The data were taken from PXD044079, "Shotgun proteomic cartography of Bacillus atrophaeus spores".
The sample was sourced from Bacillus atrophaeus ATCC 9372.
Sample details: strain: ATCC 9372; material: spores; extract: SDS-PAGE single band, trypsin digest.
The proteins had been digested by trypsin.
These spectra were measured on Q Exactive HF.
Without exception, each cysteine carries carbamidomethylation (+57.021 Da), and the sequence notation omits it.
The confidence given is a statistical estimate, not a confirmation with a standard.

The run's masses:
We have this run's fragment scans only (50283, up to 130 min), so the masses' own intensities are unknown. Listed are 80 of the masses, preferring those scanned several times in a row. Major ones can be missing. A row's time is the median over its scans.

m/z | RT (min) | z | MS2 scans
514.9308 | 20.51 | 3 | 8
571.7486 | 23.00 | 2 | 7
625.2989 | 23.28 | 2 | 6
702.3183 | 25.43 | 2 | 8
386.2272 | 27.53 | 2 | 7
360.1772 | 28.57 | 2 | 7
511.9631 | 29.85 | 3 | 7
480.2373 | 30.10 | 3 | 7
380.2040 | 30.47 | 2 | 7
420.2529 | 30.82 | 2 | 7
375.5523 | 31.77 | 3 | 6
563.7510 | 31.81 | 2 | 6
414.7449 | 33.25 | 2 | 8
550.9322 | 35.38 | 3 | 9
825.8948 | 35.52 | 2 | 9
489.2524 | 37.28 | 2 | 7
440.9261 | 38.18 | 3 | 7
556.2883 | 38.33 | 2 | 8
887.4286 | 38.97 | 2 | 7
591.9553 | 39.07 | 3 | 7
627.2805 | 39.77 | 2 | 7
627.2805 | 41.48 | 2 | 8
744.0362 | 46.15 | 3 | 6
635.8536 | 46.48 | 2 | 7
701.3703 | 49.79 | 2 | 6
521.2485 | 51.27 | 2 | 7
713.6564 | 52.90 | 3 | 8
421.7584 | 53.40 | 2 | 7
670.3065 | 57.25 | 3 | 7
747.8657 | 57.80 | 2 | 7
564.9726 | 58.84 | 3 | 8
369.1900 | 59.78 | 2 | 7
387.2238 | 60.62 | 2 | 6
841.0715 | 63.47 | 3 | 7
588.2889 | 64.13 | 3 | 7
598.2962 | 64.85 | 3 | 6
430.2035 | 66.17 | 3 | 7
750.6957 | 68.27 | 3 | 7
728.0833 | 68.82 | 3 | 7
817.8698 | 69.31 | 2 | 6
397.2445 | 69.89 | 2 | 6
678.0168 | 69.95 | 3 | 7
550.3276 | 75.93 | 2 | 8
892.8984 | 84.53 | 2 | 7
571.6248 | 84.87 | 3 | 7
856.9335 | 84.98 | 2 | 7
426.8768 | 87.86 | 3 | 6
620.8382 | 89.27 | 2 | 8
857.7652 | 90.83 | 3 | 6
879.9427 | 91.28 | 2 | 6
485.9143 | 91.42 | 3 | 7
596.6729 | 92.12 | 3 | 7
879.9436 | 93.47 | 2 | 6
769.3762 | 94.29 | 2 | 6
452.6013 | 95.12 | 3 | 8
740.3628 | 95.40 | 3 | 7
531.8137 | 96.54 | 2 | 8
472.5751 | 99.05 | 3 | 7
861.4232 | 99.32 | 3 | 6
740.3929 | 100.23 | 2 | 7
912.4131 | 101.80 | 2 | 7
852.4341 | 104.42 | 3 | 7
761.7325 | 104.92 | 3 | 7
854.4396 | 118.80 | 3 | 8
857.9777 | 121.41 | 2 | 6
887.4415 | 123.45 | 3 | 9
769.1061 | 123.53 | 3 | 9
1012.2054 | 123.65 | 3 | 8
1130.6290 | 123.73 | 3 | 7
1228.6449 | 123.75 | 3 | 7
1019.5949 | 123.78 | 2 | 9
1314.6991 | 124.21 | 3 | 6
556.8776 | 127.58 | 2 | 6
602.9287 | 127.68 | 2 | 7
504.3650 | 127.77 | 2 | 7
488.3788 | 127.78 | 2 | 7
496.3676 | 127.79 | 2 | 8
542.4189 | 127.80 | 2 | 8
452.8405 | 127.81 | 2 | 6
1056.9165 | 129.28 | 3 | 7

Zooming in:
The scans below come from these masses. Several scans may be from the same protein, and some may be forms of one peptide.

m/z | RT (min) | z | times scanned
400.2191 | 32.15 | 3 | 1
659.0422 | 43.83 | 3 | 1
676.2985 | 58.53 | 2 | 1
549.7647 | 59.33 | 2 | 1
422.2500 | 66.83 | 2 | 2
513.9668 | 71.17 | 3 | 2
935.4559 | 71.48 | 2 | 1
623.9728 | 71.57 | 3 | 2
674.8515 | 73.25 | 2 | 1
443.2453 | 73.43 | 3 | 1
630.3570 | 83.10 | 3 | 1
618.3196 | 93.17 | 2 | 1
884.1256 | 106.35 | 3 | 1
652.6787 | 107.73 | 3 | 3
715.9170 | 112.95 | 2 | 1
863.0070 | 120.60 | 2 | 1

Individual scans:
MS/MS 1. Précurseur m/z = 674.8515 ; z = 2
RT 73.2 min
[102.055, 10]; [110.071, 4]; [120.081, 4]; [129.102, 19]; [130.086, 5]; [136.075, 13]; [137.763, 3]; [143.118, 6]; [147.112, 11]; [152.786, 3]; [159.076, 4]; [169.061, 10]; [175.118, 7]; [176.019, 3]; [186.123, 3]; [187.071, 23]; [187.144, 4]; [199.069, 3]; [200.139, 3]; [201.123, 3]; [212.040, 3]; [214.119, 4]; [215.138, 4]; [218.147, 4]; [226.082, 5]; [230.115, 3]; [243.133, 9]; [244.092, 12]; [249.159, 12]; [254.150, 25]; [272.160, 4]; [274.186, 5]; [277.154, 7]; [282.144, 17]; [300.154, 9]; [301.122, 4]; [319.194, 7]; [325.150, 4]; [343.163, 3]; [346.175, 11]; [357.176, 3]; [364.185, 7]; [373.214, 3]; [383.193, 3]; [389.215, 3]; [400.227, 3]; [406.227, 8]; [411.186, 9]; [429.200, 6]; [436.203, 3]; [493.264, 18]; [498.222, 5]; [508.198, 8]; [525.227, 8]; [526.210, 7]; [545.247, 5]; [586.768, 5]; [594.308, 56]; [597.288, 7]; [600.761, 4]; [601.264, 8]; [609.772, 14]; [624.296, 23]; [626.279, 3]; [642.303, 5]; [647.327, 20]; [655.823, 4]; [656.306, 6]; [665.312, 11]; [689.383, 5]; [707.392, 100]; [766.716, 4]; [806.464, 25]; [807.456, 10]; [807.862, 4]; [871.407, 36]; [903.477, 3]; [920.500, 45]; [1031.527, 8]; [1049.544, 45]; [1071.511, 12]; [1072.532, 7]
Leading candidate: EGIENVITSSTAK - confident, 99%
Peak identities:
707.392: y7+
594.308: y6+
920.500: y9+
1049.544: y10+
806.464: y8+
187.071: b2+
624.296: b6-H2O+
129.102: y1-H2O+
493.264: y5+
282.144: b3-H2O+
244.092: int EN
147.112: y1+
102.055: a1+
169.061: b2-H2O+
300.154: b3+
243.133: int IE
411.186: b4-H2O+
406.227: y4+
525.227: b5-H2O+
1031.527: y10-H2O+
526.210: b5-NH3+
319.194: y3+
429.200: b4+
689.383: y7-H2O+
226.082: int EN-H2O
130.086: y1-NH3+
642.303: b6+
325.150: int ENV-H2O
187.144: int IT-CO
215.138: int IT
159.076: a2+
218.147: y2+
214.119: int NV
272.160: a3+
201.123: y2-NH3+
200.139: y2-H2O+
903.477: y9-NH3+
343.163: int ENV
357.176: int IEN
186.123: int NV-CO

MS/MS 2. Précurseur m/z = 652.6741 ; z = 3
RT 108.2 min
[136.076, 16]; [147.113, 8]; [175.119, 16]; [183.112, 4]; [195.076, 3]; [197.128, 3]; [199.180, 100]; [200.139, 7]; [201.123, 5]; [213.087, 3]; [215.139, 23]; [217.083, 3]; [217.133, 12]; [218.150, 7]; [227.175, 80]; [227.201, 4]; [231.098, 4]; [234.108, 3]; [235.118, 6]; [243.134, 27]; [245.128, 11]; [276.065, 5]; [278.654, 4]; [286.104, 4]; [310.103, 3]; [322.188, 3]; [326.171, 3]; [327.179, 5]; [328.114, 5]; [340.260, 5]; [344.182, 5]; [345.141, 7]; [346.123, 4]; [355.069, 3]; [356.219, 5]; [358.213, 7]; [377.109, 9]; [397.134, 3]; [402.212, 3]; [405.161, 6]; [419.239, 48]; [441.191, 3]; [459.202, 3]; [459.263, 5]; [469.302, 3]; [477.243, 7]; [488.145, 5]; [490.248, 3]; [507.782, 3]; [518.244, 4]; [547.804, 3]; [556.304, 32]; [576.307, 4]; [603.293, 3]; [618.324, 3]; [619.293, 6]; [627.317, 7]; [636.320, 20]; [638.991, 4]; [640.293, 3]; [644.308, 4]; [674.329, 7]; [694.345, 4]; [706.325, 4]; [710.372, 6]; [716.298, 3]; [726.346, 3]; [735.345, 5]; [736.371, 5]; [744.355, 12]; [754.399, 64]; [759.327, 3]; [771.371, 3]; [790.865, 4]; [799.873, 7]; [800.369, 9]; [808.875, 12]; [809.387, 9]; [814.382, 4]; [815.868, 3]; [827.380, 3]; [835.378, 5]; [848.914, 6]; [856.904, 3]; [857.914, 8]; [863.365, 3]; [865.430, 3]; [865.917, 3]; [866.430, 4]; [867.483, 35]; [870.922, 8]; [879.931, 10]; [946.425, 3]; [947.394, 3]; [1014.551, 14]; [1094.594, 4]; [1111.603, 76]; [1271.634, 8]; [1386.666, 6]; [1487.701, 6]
Leading candidate: LLIETDCPFLTPHPFR - confident, 99%
Peak identities:
199.180: a2+
227.175: b2+
1111.603: y9+
754.399: y6+
419.239: y3+
867.483: y7+
556.304: y4+
243.134: int IE
215.139: int LT
636.320: y10++
175.119: y1+
1014.551: y8+
217.133: int PF-CO
744.355: y12++
808.875: y13++
245.128: int PF
800.369: y13-NH3++
377.109: int TDC
1271.634: y10+
627.317: y10-H2O++
799.873: y13-H2O++
358.213: int PFL
235.118: int PH
1386.666: y11+
405.161: int CPF
1487.701: y12+
327.179: y5++
356.219: int LIE
276.065: int DC
340.260: b3+
459.263: int PFLT
735.345: y12-H2O++
344.182: int IET
328.114: int ETD-H2O
346.123: int ETD
278.654: y4++
518.244: int CPFL
231.098: int ET
217.083: int TD
322.188: y2+
865.430: y14++
402.212: y3-NH3+
197.128: int LT-H2O
507.782: y8++
469.302: b4+
213.087: int ET-H2O
856.904: y14-NH3++
326.171: int IET-H2O

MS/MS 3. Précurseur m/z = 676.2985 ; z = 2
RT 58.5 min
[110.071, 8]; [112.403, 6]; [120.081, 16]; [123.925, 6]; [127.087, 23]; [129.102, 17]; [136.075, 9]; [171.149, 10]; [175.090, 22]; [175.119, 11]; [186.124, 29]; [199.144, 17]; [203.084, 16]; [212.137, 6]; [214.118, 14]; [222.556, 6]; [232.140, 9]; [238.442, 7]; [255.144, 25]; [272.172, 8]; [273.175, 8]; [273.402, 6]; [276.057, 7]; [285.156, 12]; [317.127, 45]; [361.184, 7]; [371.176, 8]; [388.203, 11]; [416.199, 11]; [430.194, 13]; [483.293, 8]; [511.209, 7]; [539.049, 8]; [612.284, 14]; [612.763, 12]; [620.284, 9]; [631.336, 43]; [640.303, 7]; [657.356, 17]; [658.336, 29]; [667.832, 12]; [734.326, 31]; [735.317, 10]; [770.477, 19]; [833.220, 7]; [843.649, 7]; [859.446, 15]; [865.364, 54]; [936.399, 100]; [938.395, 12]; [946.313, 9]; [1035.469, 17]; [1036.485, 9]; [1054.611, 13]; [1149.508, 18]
Leading candidate: AMNVAMNQMEGR - confident, 99%
Peak identities:
936.399: y8+
865.364: y7+
317.127: b3+
734.326: y6+
175.090: a2+
1149.508: y10+
1035.469: y9+
203.084: b2+
285.156: int NVA
175.119: y1+
416.199: b4+
388.203: a4+
620.284: y5+
232.140: y2+
361.184: y3+

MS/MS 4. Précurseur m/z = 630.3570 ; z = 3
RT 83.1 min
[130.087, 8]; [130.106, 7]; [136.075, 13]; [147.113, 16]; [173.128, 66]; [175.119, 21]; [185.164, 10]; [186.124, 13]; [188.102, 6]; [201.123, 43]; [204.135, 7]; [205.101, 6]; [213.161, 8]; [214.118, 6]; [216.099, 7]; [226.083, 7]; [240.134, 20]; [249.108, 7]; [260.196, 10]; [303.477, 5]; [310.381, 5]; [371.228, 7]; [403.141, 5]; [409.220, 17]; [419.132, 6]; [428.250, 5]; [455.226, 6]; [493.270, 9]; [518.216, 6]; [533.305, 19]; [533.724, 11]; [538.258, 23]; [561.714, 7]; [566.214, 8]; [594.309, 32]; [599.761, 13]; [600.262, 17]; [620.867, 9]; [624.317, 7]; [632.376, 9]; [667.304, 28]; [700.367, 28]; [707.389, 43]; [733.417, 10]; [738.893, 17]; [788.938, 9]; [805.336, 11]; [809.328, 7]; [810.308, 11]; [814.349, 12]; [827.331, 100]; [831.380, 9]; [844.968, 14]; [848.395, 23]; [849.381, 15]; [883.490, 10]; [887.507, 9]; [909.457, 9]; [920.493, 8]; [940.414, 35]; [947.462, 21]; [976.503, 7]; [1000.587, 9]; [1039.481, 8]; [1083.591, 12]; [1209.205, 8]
Compared with scan 1, this peptide measures about 540.36 Da heavier. Shared peaks include scan 1's y1+, y5+, y6+, y7+ and y9+.
Leading candidate: TVLVKEGIENVITSSTAK - probable, 90%
Peak identities:
173.128: a2+
707.389: y7+
201.123: b2+
594.309: y6+
533.305: b10-H2O++
738.893: y14++
147.113: y1+
844.968: y16++
1083.591: b10+
733.417: b14-H2O++
493.270: y5+
920.493: y9+
130.087: y1-NH3+
428.250: int KEGI
Likely also present: LKEMMTNVICEESFR, 3+, precursor 629.63. Ions: y1+ 175.119, b3+ 371.228, y3+ 409.220, y4+ 538.258, y5+ 667.304, y6+ 827.331, b7+ 848.395, y7+ 940.414, b8+ 947.462, y8+ 1039.481

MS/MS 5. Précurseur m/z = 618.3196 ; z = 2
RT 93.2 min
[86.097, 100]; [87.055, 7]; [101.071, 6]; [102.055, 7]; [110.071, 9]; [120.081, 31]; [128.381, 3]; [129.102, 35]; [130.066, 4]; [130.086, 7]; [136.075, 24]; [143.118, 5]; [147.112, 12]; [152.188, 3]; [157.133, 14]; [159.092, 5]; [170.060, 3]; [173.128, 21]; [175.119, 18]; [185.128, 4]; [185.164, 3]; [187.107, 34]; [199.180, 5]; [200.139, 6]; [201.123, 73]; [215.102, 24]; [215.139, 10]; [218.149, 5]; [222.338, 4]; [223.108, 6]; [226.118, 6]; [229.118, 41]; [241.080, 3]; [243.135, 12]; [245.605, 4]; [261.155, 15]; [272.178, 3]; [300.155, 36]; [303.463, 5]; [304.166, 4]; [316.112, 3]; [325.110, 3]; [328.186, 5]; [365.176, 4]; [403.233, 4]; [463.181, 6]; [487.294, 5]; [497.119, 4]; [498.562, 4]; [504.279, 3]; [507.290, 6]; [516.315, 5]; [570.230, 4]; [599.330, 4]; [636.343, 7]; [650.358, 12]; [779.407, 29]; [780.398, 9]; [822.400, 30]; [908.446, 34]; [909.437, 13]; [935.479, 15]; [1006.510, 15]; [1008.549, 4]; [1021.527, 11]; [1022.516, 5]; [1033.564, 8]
Leading candidate: DVIEEYVNVR - confident, 99%
Peak identities:
86.097: imm. L/I
187.107: a2+
908.446: y7+
779.407: y6+
215.102: b2+
136.075: imm. Y
175.119: y1+
650.358: y5+
1021.527: y8+
102.055: imm. E
87.055: imm. N
487.294: y4+
328.186: b3+

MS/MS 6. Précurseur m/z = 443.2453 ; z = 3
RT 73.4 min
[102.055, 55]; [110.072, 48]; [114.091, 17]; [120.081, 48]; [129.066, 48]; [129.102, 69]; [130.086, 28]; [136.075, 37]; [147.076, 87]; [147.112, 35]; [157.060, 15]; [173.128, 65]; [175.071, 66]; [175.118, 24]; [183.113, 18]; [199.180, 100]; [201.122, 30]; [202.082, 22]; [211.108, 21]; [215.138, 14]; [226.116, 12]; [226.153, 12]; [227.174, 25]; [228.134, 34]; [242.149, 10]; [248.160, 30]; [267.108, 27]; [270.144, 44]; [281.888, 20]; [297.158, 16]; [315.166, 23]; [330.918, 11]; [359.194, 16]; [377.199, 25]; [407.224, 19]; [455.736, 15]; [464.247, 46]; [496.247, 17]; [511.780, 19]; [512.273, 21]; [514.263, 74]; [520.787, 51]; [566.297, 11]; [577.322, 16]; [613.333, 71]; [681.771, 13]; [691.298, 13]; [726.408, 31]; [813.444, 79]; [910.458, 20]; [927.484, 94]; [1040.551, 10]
Leading candidate: SSLLNSLVHETK - confident, 99%
Peak identities:
199.180: int LL-CO
927.484: y8+
147.076: a2+
813.444: y7+
514.263: y4+
613.333: y5+
129.102: y1-H2O+
175.071: b2+
173.128: int SL-CO
102.055: imm. E
520.787: y9++
110.072: imm. H
464.247: y8++
270.144: b3-H2O+
147.112: y1+
228.134: int LN
726.408: y6+
201.122: int SL
248.160: y2+
130.086: y1-NH3+
267.108: int HE
377.199: y3+
227.174: int LL
315.166: int LNS
202.082: int NS
512.273: y9-NH3++
910.458: y8-NH3+
407.224: y7++
511.780: y9-H2O++
183.113: int SL-H2O
496.247: y4-H2O+
359.194: y3-H2O+
577.322: y10++
157.060: b2-H2O+
455.736: y8-NH3++
1040.551: y9+

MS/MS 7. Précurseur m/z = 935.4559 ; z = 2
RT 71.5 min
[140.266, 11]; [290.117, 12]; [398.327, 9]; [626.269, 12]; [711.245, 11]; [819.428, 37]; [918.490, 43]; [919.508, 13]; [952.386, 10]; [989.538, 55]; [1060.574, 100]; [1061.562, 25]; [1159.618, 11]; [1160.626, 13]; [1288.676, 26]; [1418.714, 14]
Leading candidate: GMTYEEVAAVTTENAKR - probable, 90%
Peak identities:
1060.574: y10+
989.538: y9+
918.490: y8+
819.428: y7+
1288.676: y12+
290.117: b3+

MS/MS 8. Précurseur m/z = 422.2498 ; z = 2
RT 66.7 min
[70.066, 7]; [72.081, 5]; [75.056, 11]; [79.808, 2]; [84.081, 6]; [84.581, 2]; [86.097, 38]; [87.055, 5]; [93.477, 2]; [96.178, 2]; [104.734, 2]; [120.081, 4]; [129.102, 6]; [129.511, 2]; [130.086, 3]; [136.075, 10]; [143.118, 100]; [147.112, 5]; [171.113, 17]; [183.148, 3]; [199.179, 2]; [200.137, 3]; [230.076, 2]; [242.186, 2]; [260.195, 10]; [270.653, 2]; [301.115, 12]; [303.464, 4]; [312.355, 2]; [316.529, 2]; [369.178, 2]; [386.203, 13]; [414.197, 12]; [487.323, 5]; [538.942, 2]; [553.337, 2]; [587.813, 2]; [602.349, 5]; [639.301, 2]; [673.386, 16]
Leading candidate: GIADNIIK - confident, 99%
Peak identities:
143.118: a2+
86.097: imm. L/I
171.113: b2+
673.386: y6+
414.197: int IADN
301.115: int ADN
260.195: y2+
129.102: y1-H2O+
84.081: imm. K-NH3
602.349: y5+
147.112: y1+
87.055: imm. N
487.323: y4+
130.086: y1-NH3+
230.076: int DN
242.186: y2-H2O+

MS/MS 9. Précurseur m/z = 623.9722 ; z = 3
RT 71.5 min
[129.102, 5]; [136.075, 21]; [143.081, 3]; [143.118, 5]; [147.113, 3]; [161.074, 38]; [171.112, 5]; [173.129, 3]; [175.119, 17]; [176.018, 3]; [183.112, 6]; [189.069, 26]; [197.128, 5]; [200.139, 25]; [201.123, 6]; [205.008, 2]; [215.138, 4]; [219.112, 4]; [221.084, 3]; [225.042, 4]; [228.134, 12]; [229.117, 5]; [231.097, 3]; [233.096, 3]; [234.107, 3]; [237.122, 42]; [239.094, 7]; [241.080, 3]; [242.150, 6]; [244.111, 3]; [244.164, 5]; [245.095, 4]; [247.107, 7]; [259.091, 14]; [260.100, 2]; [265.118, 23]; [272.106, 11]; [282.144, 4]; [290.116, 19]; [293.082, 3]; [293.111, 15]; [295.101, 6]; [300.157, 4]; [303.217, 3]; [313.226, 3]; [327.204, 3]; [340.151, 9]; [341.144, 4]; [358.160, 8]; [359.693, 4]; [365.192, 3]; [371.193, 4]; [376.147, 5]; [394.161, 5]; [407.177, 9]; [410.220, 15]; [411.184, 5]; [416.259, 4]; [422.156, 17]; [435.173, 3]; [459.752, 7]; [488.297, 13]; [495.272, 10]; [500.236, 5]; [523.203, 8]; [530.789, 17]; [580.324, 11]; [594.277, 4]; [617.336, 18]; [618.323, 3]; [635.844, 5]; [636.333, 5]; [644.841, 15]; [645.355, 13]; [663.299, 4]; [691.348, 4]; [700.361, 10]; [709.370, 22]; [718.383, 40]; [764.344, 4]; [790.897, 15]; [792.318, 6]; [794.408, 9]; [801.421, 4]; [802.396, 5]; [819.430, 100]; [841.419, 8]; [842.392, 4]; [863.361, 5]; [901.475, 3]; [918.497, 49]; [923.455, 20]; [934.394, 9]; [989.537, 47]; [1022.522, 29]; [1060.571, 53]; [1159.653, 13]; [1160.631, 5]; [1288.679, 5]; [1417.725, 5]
Same neutral mass as scan 7, in a different charge state and at about the same time. Shared peaks include that scan's b3+, y7+, y8+, y9+, y10+ and y12+.
Leading candidate: GMTYEEVAAVTTENAKR - confident, 99%
Peak identities:
819.430: y7+
1060.571: y10+
918.497: y8+
989.537: y9+
237.122: int TY-CO
718.383: y6+
161.074: a2+
189.069: b2+
200.139: int AK
265.118: int TY
709.370: y13++
136.075: imm. Y
290.116: b3+
617.336: y5+
422.156: int YEE
530.789: y10++
175.119: y1+
790.897: y14++
293.111: int YE
644.841: y12++
410.220: y7++
259.091: int EE
1159.653: y11+
488.297: y4+
580.324: y11++
272.106: b3-H2O+
495.272: y9++
934.394: b9-H2O+
340.151: int EEV-H2O
358.160: int EEV
523.203: int TYEE
841.419: y15++
459.752: y8++
247.107: int TY-H2O
201.123: int VT
792.318: b7-H2O+
242.150: int VAA
183.112: int VT-H2O
635.844: y12-H2O++
143.118: int VA-CO
394.161: int TYE
1417.725: y13+
863.361: b8-H2O+
171.112: int VA
229.117: int EV
1288.679: y12+
376.147: int TYE-H2O
636.333: y12-NH3++
802.396: y7-NH3+
300.157: int EVA
359.693: y6++
371.193: int EVAA
282.144: int EVA-H2O
801.421: y7-H2O+
303.217: y2+
233.096: int MT
173.129: int VT-CO
901.475: y8-NH3+
241.080: int EE-H2O
143.081: int AA
435.173: b4-H2O+
231.097: int TE

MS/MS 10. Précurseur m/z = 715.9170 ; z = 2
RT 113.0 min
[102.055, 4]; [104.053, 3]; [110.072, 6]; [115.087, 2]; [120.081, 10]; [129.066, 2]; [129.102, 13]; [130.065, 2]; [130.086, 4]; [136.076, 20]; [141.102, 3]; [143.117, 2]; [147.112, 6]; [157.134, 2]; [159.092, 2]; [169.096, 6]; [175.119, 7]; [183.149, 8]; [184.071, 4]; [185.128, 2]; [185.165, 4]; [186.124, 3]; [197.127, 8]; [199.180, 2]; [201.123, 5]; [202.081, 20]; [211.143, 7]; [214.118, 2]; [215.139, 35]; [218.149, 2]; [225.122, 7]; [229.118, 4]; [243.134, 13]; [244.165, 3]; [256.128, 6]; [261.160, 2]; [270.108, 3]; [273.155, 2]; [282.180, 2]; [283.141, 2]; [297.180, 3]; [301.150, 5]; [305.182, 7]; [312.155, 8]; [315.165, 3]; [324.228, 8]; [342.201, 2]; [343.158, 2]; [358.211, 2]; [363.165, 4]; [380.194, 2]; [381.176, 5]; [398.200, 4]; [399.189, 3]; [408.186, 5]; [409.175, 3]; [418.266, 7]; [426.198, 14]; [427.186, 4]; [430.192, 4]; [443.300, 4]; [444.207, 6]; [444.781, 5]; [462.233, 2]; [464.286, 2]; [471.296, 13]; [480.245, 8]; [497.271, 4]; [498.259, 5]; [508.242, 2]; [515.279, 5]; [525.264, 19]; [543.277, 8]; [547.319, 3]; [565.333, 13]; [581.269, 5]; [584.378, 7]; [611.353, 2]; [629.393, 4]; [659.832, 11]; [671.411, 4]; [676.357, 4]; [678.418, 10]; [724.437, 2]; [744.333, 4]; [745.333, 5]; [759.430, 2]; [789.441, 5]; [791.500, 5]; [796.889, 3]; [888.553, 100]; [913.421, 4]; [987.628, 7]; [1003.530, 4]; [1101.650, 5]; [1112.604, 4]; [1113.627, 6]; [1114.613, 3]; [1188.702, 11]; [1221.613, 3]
Leading candidate: ELSNVPIIFLSAK - confident, 99%
Peak identities:
888.553: y8+
215.139: a2+
202.081: int SN
525.264: b5-H2O+
426.198: b4-H2O+
565.333: y5+
129.102: y1-H2O+
243.134: b2+
471.296: int PIIF
1188.702: y11+
678.418: y6+
120.081: imm. F
543.277: b5+
324.228: int PII
197.127: int VP
183.149: int PI-CO
312.155: b3-H2O+
225.122: b2-H2O+
987.628: y9+
211.143: int PI
418.266: y4+
584.378: int PIIFL
305.182: y3+
147.112: y1+
444.207: b4+
301.150: int SNV
791.500: y7+
201.123: y2-NH3+
444.781: y8++
515.279: a5+
671.411: int PIIFLS
102.055: a1+
427.186: b4-NH3+
184.071: int SN-H2O
398.200: int SNVP
130.086: y1-NH3+
186.124: int NV-CO
547.319: y5-H2O+
315.165: int LSN
218.149: y2+
261.160: int IF
283.141: int SNV-H2O
214.118: int NV

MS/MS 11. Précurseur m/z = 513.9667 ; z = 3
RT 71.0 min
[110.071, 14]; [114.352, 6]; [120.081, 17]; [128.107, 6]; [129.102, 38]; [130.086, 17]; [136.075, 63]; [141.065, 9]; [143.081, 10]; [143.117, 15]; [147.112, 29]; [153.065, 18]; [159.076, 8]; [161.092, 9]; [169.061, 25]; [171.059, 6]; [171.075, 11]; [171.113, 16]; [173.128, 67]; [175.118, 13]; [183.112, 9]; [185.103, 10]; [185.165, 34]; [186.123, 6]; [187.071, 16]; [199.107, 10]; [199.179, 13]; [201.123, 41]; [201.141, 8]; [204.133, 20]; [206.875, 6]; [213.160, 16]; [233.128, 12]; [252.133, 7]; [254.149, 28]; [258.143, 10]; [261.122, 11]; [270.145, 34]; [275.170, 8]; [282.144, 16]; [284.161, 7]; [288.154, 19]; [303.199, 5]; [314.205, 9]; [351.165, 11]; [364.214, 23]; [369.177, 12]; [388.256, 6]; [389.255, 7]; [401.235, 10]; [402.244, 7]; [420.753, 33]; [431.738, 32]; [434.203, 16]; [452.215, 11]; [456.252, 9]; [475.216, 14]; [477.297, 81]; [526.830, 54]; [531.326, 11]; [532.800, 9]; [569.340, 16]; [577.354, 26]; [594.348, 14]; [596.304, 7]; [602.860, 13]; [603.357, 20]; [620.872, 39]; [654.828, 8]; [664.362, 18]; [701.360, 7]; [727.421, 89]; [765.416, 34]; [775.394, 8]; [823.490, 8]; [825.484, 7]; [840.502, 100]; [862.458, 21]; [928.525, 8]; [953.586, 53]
Leading candidate: EGLSTVIIGRPNVGK - confident, 99%
Peak identities:
840.502: y8+
727.421: y7+
477.297: y9++
173.128: int LS-CO
526.830: y10++
953.586: y9+
201.123: int LS
620.872: y12++
129.102: y1-H2O+
270.145: int STV-H2O
185.165: int VI-CO
420.753: y8++
147.112: y1+
577.354: y11++
169.061: b2-H2O+
364.214: y7++
204.133: y2+
288.154: int STV
130.086: y1-NH3+
187.071: b2+
171.113: int GL
282.144: b3-H2O+
213.160: int VI
143.117: int GL-CO
369.177: b4-H2O+
401.235: int LSTV
258.143: int GLS
314.205: int TVI
183.112: int LS-H2O
159.076: a2+
186.123: y2-H2O+
303.199: y3+

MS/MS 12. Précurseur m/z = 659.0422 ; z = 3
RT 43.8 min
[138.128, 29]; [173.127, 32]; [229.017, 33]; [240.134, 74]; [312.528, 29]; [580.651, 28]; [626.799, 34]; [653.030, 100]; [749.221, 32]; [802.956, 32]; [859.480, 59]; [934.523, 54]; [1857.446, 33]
Leading candidate: EKIETKPSKPDYLVTVK - possible, 60%; or another sequence or form - possible, 40%
Peak identities:
653.030: p-H2O+++
240.134: b2-H2O+
859.480: y15++
934.523: y8+
802.956: y14++

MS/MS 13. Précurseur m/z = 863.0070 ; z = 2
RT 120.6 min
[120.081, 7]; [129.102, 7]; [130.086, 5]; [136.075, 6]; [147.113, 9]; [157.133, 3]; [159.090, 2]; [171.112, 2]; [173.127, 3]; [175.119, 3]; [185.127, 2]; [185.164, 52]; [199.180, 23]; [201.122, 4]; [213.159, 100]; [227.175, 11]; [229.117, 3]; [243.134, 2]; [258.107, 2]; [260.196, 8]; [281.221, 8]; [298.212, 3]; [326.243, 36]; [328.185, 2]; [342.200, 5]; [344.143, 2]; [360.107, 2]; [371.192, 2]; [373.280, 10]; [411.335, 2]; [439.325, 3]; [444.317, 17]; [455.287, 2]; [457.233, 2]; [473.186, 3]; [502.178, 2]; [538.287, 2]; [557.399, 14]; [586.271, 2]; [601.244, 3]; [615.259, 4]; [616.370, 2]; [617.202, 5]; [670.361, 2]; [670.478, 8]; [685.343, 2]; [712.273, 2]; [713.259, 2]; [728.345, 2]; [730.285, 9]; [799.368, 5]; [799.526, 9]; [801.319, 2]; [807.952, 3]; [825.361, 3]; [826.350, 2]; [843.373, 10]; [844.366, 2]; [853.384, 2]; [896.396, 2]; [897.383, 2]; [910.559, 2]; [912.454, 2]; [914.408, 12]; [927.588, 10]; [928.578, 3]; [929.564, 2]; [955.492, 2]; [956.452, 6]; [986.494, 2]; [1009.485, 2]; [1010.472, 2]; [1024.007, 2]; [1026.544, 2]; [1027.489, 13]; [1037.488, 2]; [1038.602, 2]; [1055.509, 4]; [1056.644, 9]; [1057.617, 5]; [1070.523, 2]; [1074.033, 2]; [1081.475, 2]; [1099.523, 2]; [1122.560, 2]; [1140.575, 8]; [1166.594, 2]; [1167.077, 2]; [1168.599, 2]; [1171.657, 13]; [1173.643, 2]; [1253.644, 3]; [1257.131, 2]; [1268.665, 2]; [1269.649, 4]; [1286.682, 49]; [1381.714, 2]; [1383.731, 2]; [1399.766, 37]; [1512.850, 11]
Leading candidate: VLIIDDEQEILALIK - confident, 99%
Peak identities:
213.159: b2+
185.164: a2+
1286.682: y11+
1399.766: y12+
326.243: b3+
199.180: int LI-CO
444.317: y4+
557.399: y5+
1171.657: y10+
1512.850: y13+
227.175: int LI
927.588: y8+
373.280: y3+
147.113: y1+
799.526: y7+
260.196: y2+
670.478: y6+
129.102: y1-H2O+
342.200: int IID
130.086: y1-NH3+
201.122: int ID-CO
1269.649: y11-NH3+
439.325: b4+
473.186: int IDDE
229.117: int ID
157.133: int LA-CO
298.212: int ILA
344.143: int IDD
411.335: a4+
185.127: int LA
371.192: int QEI
258.107: int EQ
1268.665: y11-H2O+
910.559: y8-NH3+
502.178: int DEQE
1168.599: b10+
243.134: int EI
455.287: y8-H2O++

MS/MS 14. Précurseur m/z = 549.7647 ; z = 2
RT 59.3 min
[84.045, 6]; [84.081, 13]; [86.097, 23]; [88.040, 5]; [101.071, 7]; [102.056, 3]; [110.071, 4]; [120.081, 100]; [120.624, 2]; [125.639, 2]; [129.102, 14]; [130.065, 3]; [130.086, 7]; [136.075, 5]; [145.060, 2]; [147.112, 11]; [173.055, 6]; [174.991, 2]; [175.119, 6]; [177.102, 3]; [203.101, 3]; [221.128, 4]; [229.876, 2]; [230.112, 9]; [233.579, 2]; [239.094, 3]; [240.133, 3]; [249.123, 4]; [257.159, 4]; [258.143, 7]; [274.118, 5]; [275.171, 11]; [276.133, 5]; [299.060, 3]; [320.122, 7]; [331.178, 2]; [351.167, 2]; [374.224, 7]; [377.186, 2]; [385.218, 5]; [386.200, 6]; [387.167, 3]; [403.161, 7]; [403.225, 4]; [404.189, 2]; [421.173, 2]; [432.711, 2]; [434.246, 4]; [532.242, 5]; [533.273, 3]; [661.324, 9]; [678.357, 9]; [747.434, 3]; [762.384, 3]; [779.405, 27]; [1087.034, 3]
Leading candidate: DGFTQFQQK - confident, 99%
Peak identities:
120.081: imm. F
779.405: y6+
129.102: y1-H2O+
84.081: imm. K-NH3
275.171: y2+
147.112: y1+
661.324: y5-NH3+
230.112: int TQ
678.357: y5+
403.161: b4-H2O+
130.086: y1-NH3+
258.143: y2-NH3+
101.071: imm. Q
320.122: b3+
173.055: b2+
386.200: y3-NH3+
84.045: imm. Q-NH3
276.133: int QF
385.218: y3-H2O+
88.040: a1+
221.128: int FT-CO
249.123: int FT
257.159: y2-H2O+
403.225: y3+
762.384: y6-NH3+
533.273: y4-NH3+
145.060: a2+
421.173: b4+
404.189: int QFQ

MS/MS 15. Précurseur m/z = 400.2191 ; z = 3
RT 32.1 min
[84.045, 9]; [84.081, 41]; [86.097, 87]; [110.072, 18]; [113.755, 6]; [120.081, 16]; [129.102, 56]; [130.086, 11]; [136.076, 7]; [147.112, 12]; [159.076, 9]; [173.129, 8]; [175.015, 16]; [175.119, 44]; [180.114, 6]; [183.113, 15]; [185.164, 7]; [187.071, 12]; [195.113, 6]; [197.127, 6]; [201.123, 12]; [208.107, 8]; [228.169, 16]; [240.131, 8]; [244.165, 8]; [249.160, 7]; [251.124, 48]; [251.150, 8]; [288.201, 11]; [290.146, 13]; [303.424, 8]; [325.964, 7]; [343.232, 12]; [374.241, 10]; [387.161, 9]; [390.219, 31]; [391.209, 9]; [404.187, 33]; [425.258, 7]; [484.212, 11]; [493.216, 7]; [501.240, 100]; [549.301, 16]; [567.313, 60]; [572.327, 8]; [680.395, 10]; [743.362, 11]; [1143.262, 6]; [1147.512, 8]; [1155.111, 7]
Leading candidate: EVVKEIPNDR - confident, 99%
Peak identities:
501.240: y4+
86.097: imm. L/I
567.313: b5-H2O+
251.124: y4++
175.119: y1+
84.081: imm. K-NH3
404.187: y3+
228.169: int VK
290.146: y2+
201.123: a2+
484.212: y4-NH3+
743.362: y6+
680.395: b6-H2O+
387.161: y3-NH3+
84.045: imm. E-H2O

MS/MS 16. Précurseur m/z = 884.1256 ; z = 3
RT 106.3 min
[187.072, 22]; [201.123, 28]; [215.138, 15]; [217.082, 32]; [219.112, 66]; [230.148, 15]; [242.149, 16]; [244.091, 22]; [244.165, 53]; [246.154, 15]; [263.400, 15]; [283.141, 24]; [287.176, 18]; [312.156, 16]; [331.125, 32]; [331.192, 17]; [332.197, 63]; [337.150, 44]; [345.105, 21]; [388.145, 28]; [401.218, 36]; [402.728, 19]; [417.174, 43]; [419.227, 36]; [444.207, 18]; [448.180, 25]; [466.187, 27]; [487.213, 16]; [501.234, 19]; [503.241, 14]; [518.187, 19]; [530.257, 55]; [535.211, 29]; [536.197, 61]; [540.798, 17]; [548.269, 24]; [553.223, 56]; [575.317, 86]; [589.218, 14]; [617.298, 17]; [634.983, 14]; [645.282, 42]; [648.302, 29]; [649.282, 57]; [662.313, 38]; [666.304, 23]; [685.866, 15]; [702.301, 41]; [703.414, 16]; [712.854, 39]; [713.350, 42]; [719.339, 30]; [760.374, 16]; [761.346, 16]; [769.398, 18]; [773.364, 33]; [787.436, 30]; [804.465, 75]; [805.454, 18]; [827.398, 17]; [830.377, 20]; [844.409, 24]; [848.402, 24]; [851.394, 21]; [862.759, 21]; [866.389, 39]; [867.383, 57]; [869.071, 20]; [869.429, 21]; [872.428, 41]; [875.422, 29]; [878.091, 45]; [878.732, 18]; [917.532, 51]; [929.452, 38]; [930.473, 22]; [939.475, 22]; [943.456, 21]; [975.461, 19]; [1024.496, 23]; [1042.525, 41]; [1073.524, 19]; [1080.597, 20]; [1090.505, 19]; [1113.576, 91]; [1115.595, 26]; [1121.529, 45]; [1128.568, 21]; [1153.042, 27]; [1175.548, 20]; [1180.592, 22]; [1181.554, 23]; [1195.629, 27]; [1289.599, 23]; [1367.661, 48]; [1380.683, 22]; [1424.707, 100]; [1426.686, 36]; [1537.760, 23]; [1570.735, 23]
Leading candidate: GEETDKIVGLAIGGDDYITKPFSPK - confident, 99%
Peak identities:
1424.707: y13+
1113.576: b11+
575.317: y5+
804.465: y7+
244.165: y2+
917.532: y8+
1367.661: y12+
713.350: y13++ iso1
1042.525: b10+
872.428: b8+
712.854: y13++
929.452: b9+
773.364: b7+
787.436: y7-NH3+
1195.629: y10+
1570.735: b16+
1537.760: y14+
187.072: b2+
345.105: int GGDD
1080.597: y9+
402.728: y7++
769.398: y14++
331.192: y3+
540.798: y9++
760.374: y14-H2O++
242.149: int GLA
703.414: y6+

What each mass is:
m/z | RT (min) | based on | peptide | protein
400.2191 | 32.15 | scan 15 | EVVKEIPNDR | Metal-dependent DNase (A0ABM5M3G0)
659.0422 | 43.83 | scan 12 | EKIETKPSKPDYLVTVK (uncertain) | YvrH (A0ABM5M366), if the peptide is right
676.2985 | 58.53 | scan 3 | AMNVAMNQMEGR | trmE
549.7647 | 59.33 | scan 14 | DGFTQFQQK | YvrH (A0ABM5M366)
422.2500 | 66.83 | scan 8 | GIADNIIK | YvrH (A0ABM5M366)
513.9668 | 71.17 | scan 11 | EGLSTVIIGRPNVGK | trmE
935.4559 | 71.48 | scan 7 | GMTYEEVAAVTTENAKR | Metal-dependent DNase (A0ABM5M3G0)
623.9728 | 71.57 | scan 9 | GMTYEEVAAVTTENAKR | Metal-dependent DNase (A0ABM5M3G0)
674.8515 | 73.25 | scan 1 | EGIENVITSSTAK | YvrH (A0ABM5M366)
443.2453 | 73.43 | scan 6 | SSLLNSLVHETK | trmE
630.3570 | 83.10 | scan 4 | TVLVKEGIENVITSSTAK | YvrH (A0ABM5M366)
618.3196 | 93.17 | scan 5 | DVIEEYVNVR | trmE
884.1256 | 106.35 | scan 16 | GEETDKIVGLAIGGDDYITKPFSPK | YvrH (A0ABM5M366)
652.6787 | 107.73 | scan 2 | LLIETDCPFLTPHPFR | Metal-dependent DNase (A0ABM5M3G0)
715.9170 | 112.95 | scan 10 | ELSNVPIIFLSAK | YvrH (A0ABM5M366)
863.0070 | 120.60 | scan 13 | VLIIDDEQEILALIK | YvrH (A0ABM5M366)

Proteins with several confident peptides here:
- Scans 1, 4, 8, 10, 13, 14 and 16: 7 peptides of YvrH (BATR1942_18425, A0ABM5M366). These scans cover residues 8-49, 74-111 and 131-138 of its 236 residues. Scan 12 may belong here too.
- Scans 2, 7, 9 and 15: 3 peptides of Metal-dependent DNase (BATR1942_18805, A0ABM5M3G0). These scans cover residues 188-213 and 234-250 of its 255 residues.
- Scans 3, 5, 6 and 11: 4 peptides of tRNA modification GTPase MnmE (trmE, A0ABM5M3E9). These scans cover residues 144-155, 220-246 and 258-267 of its 459 residues.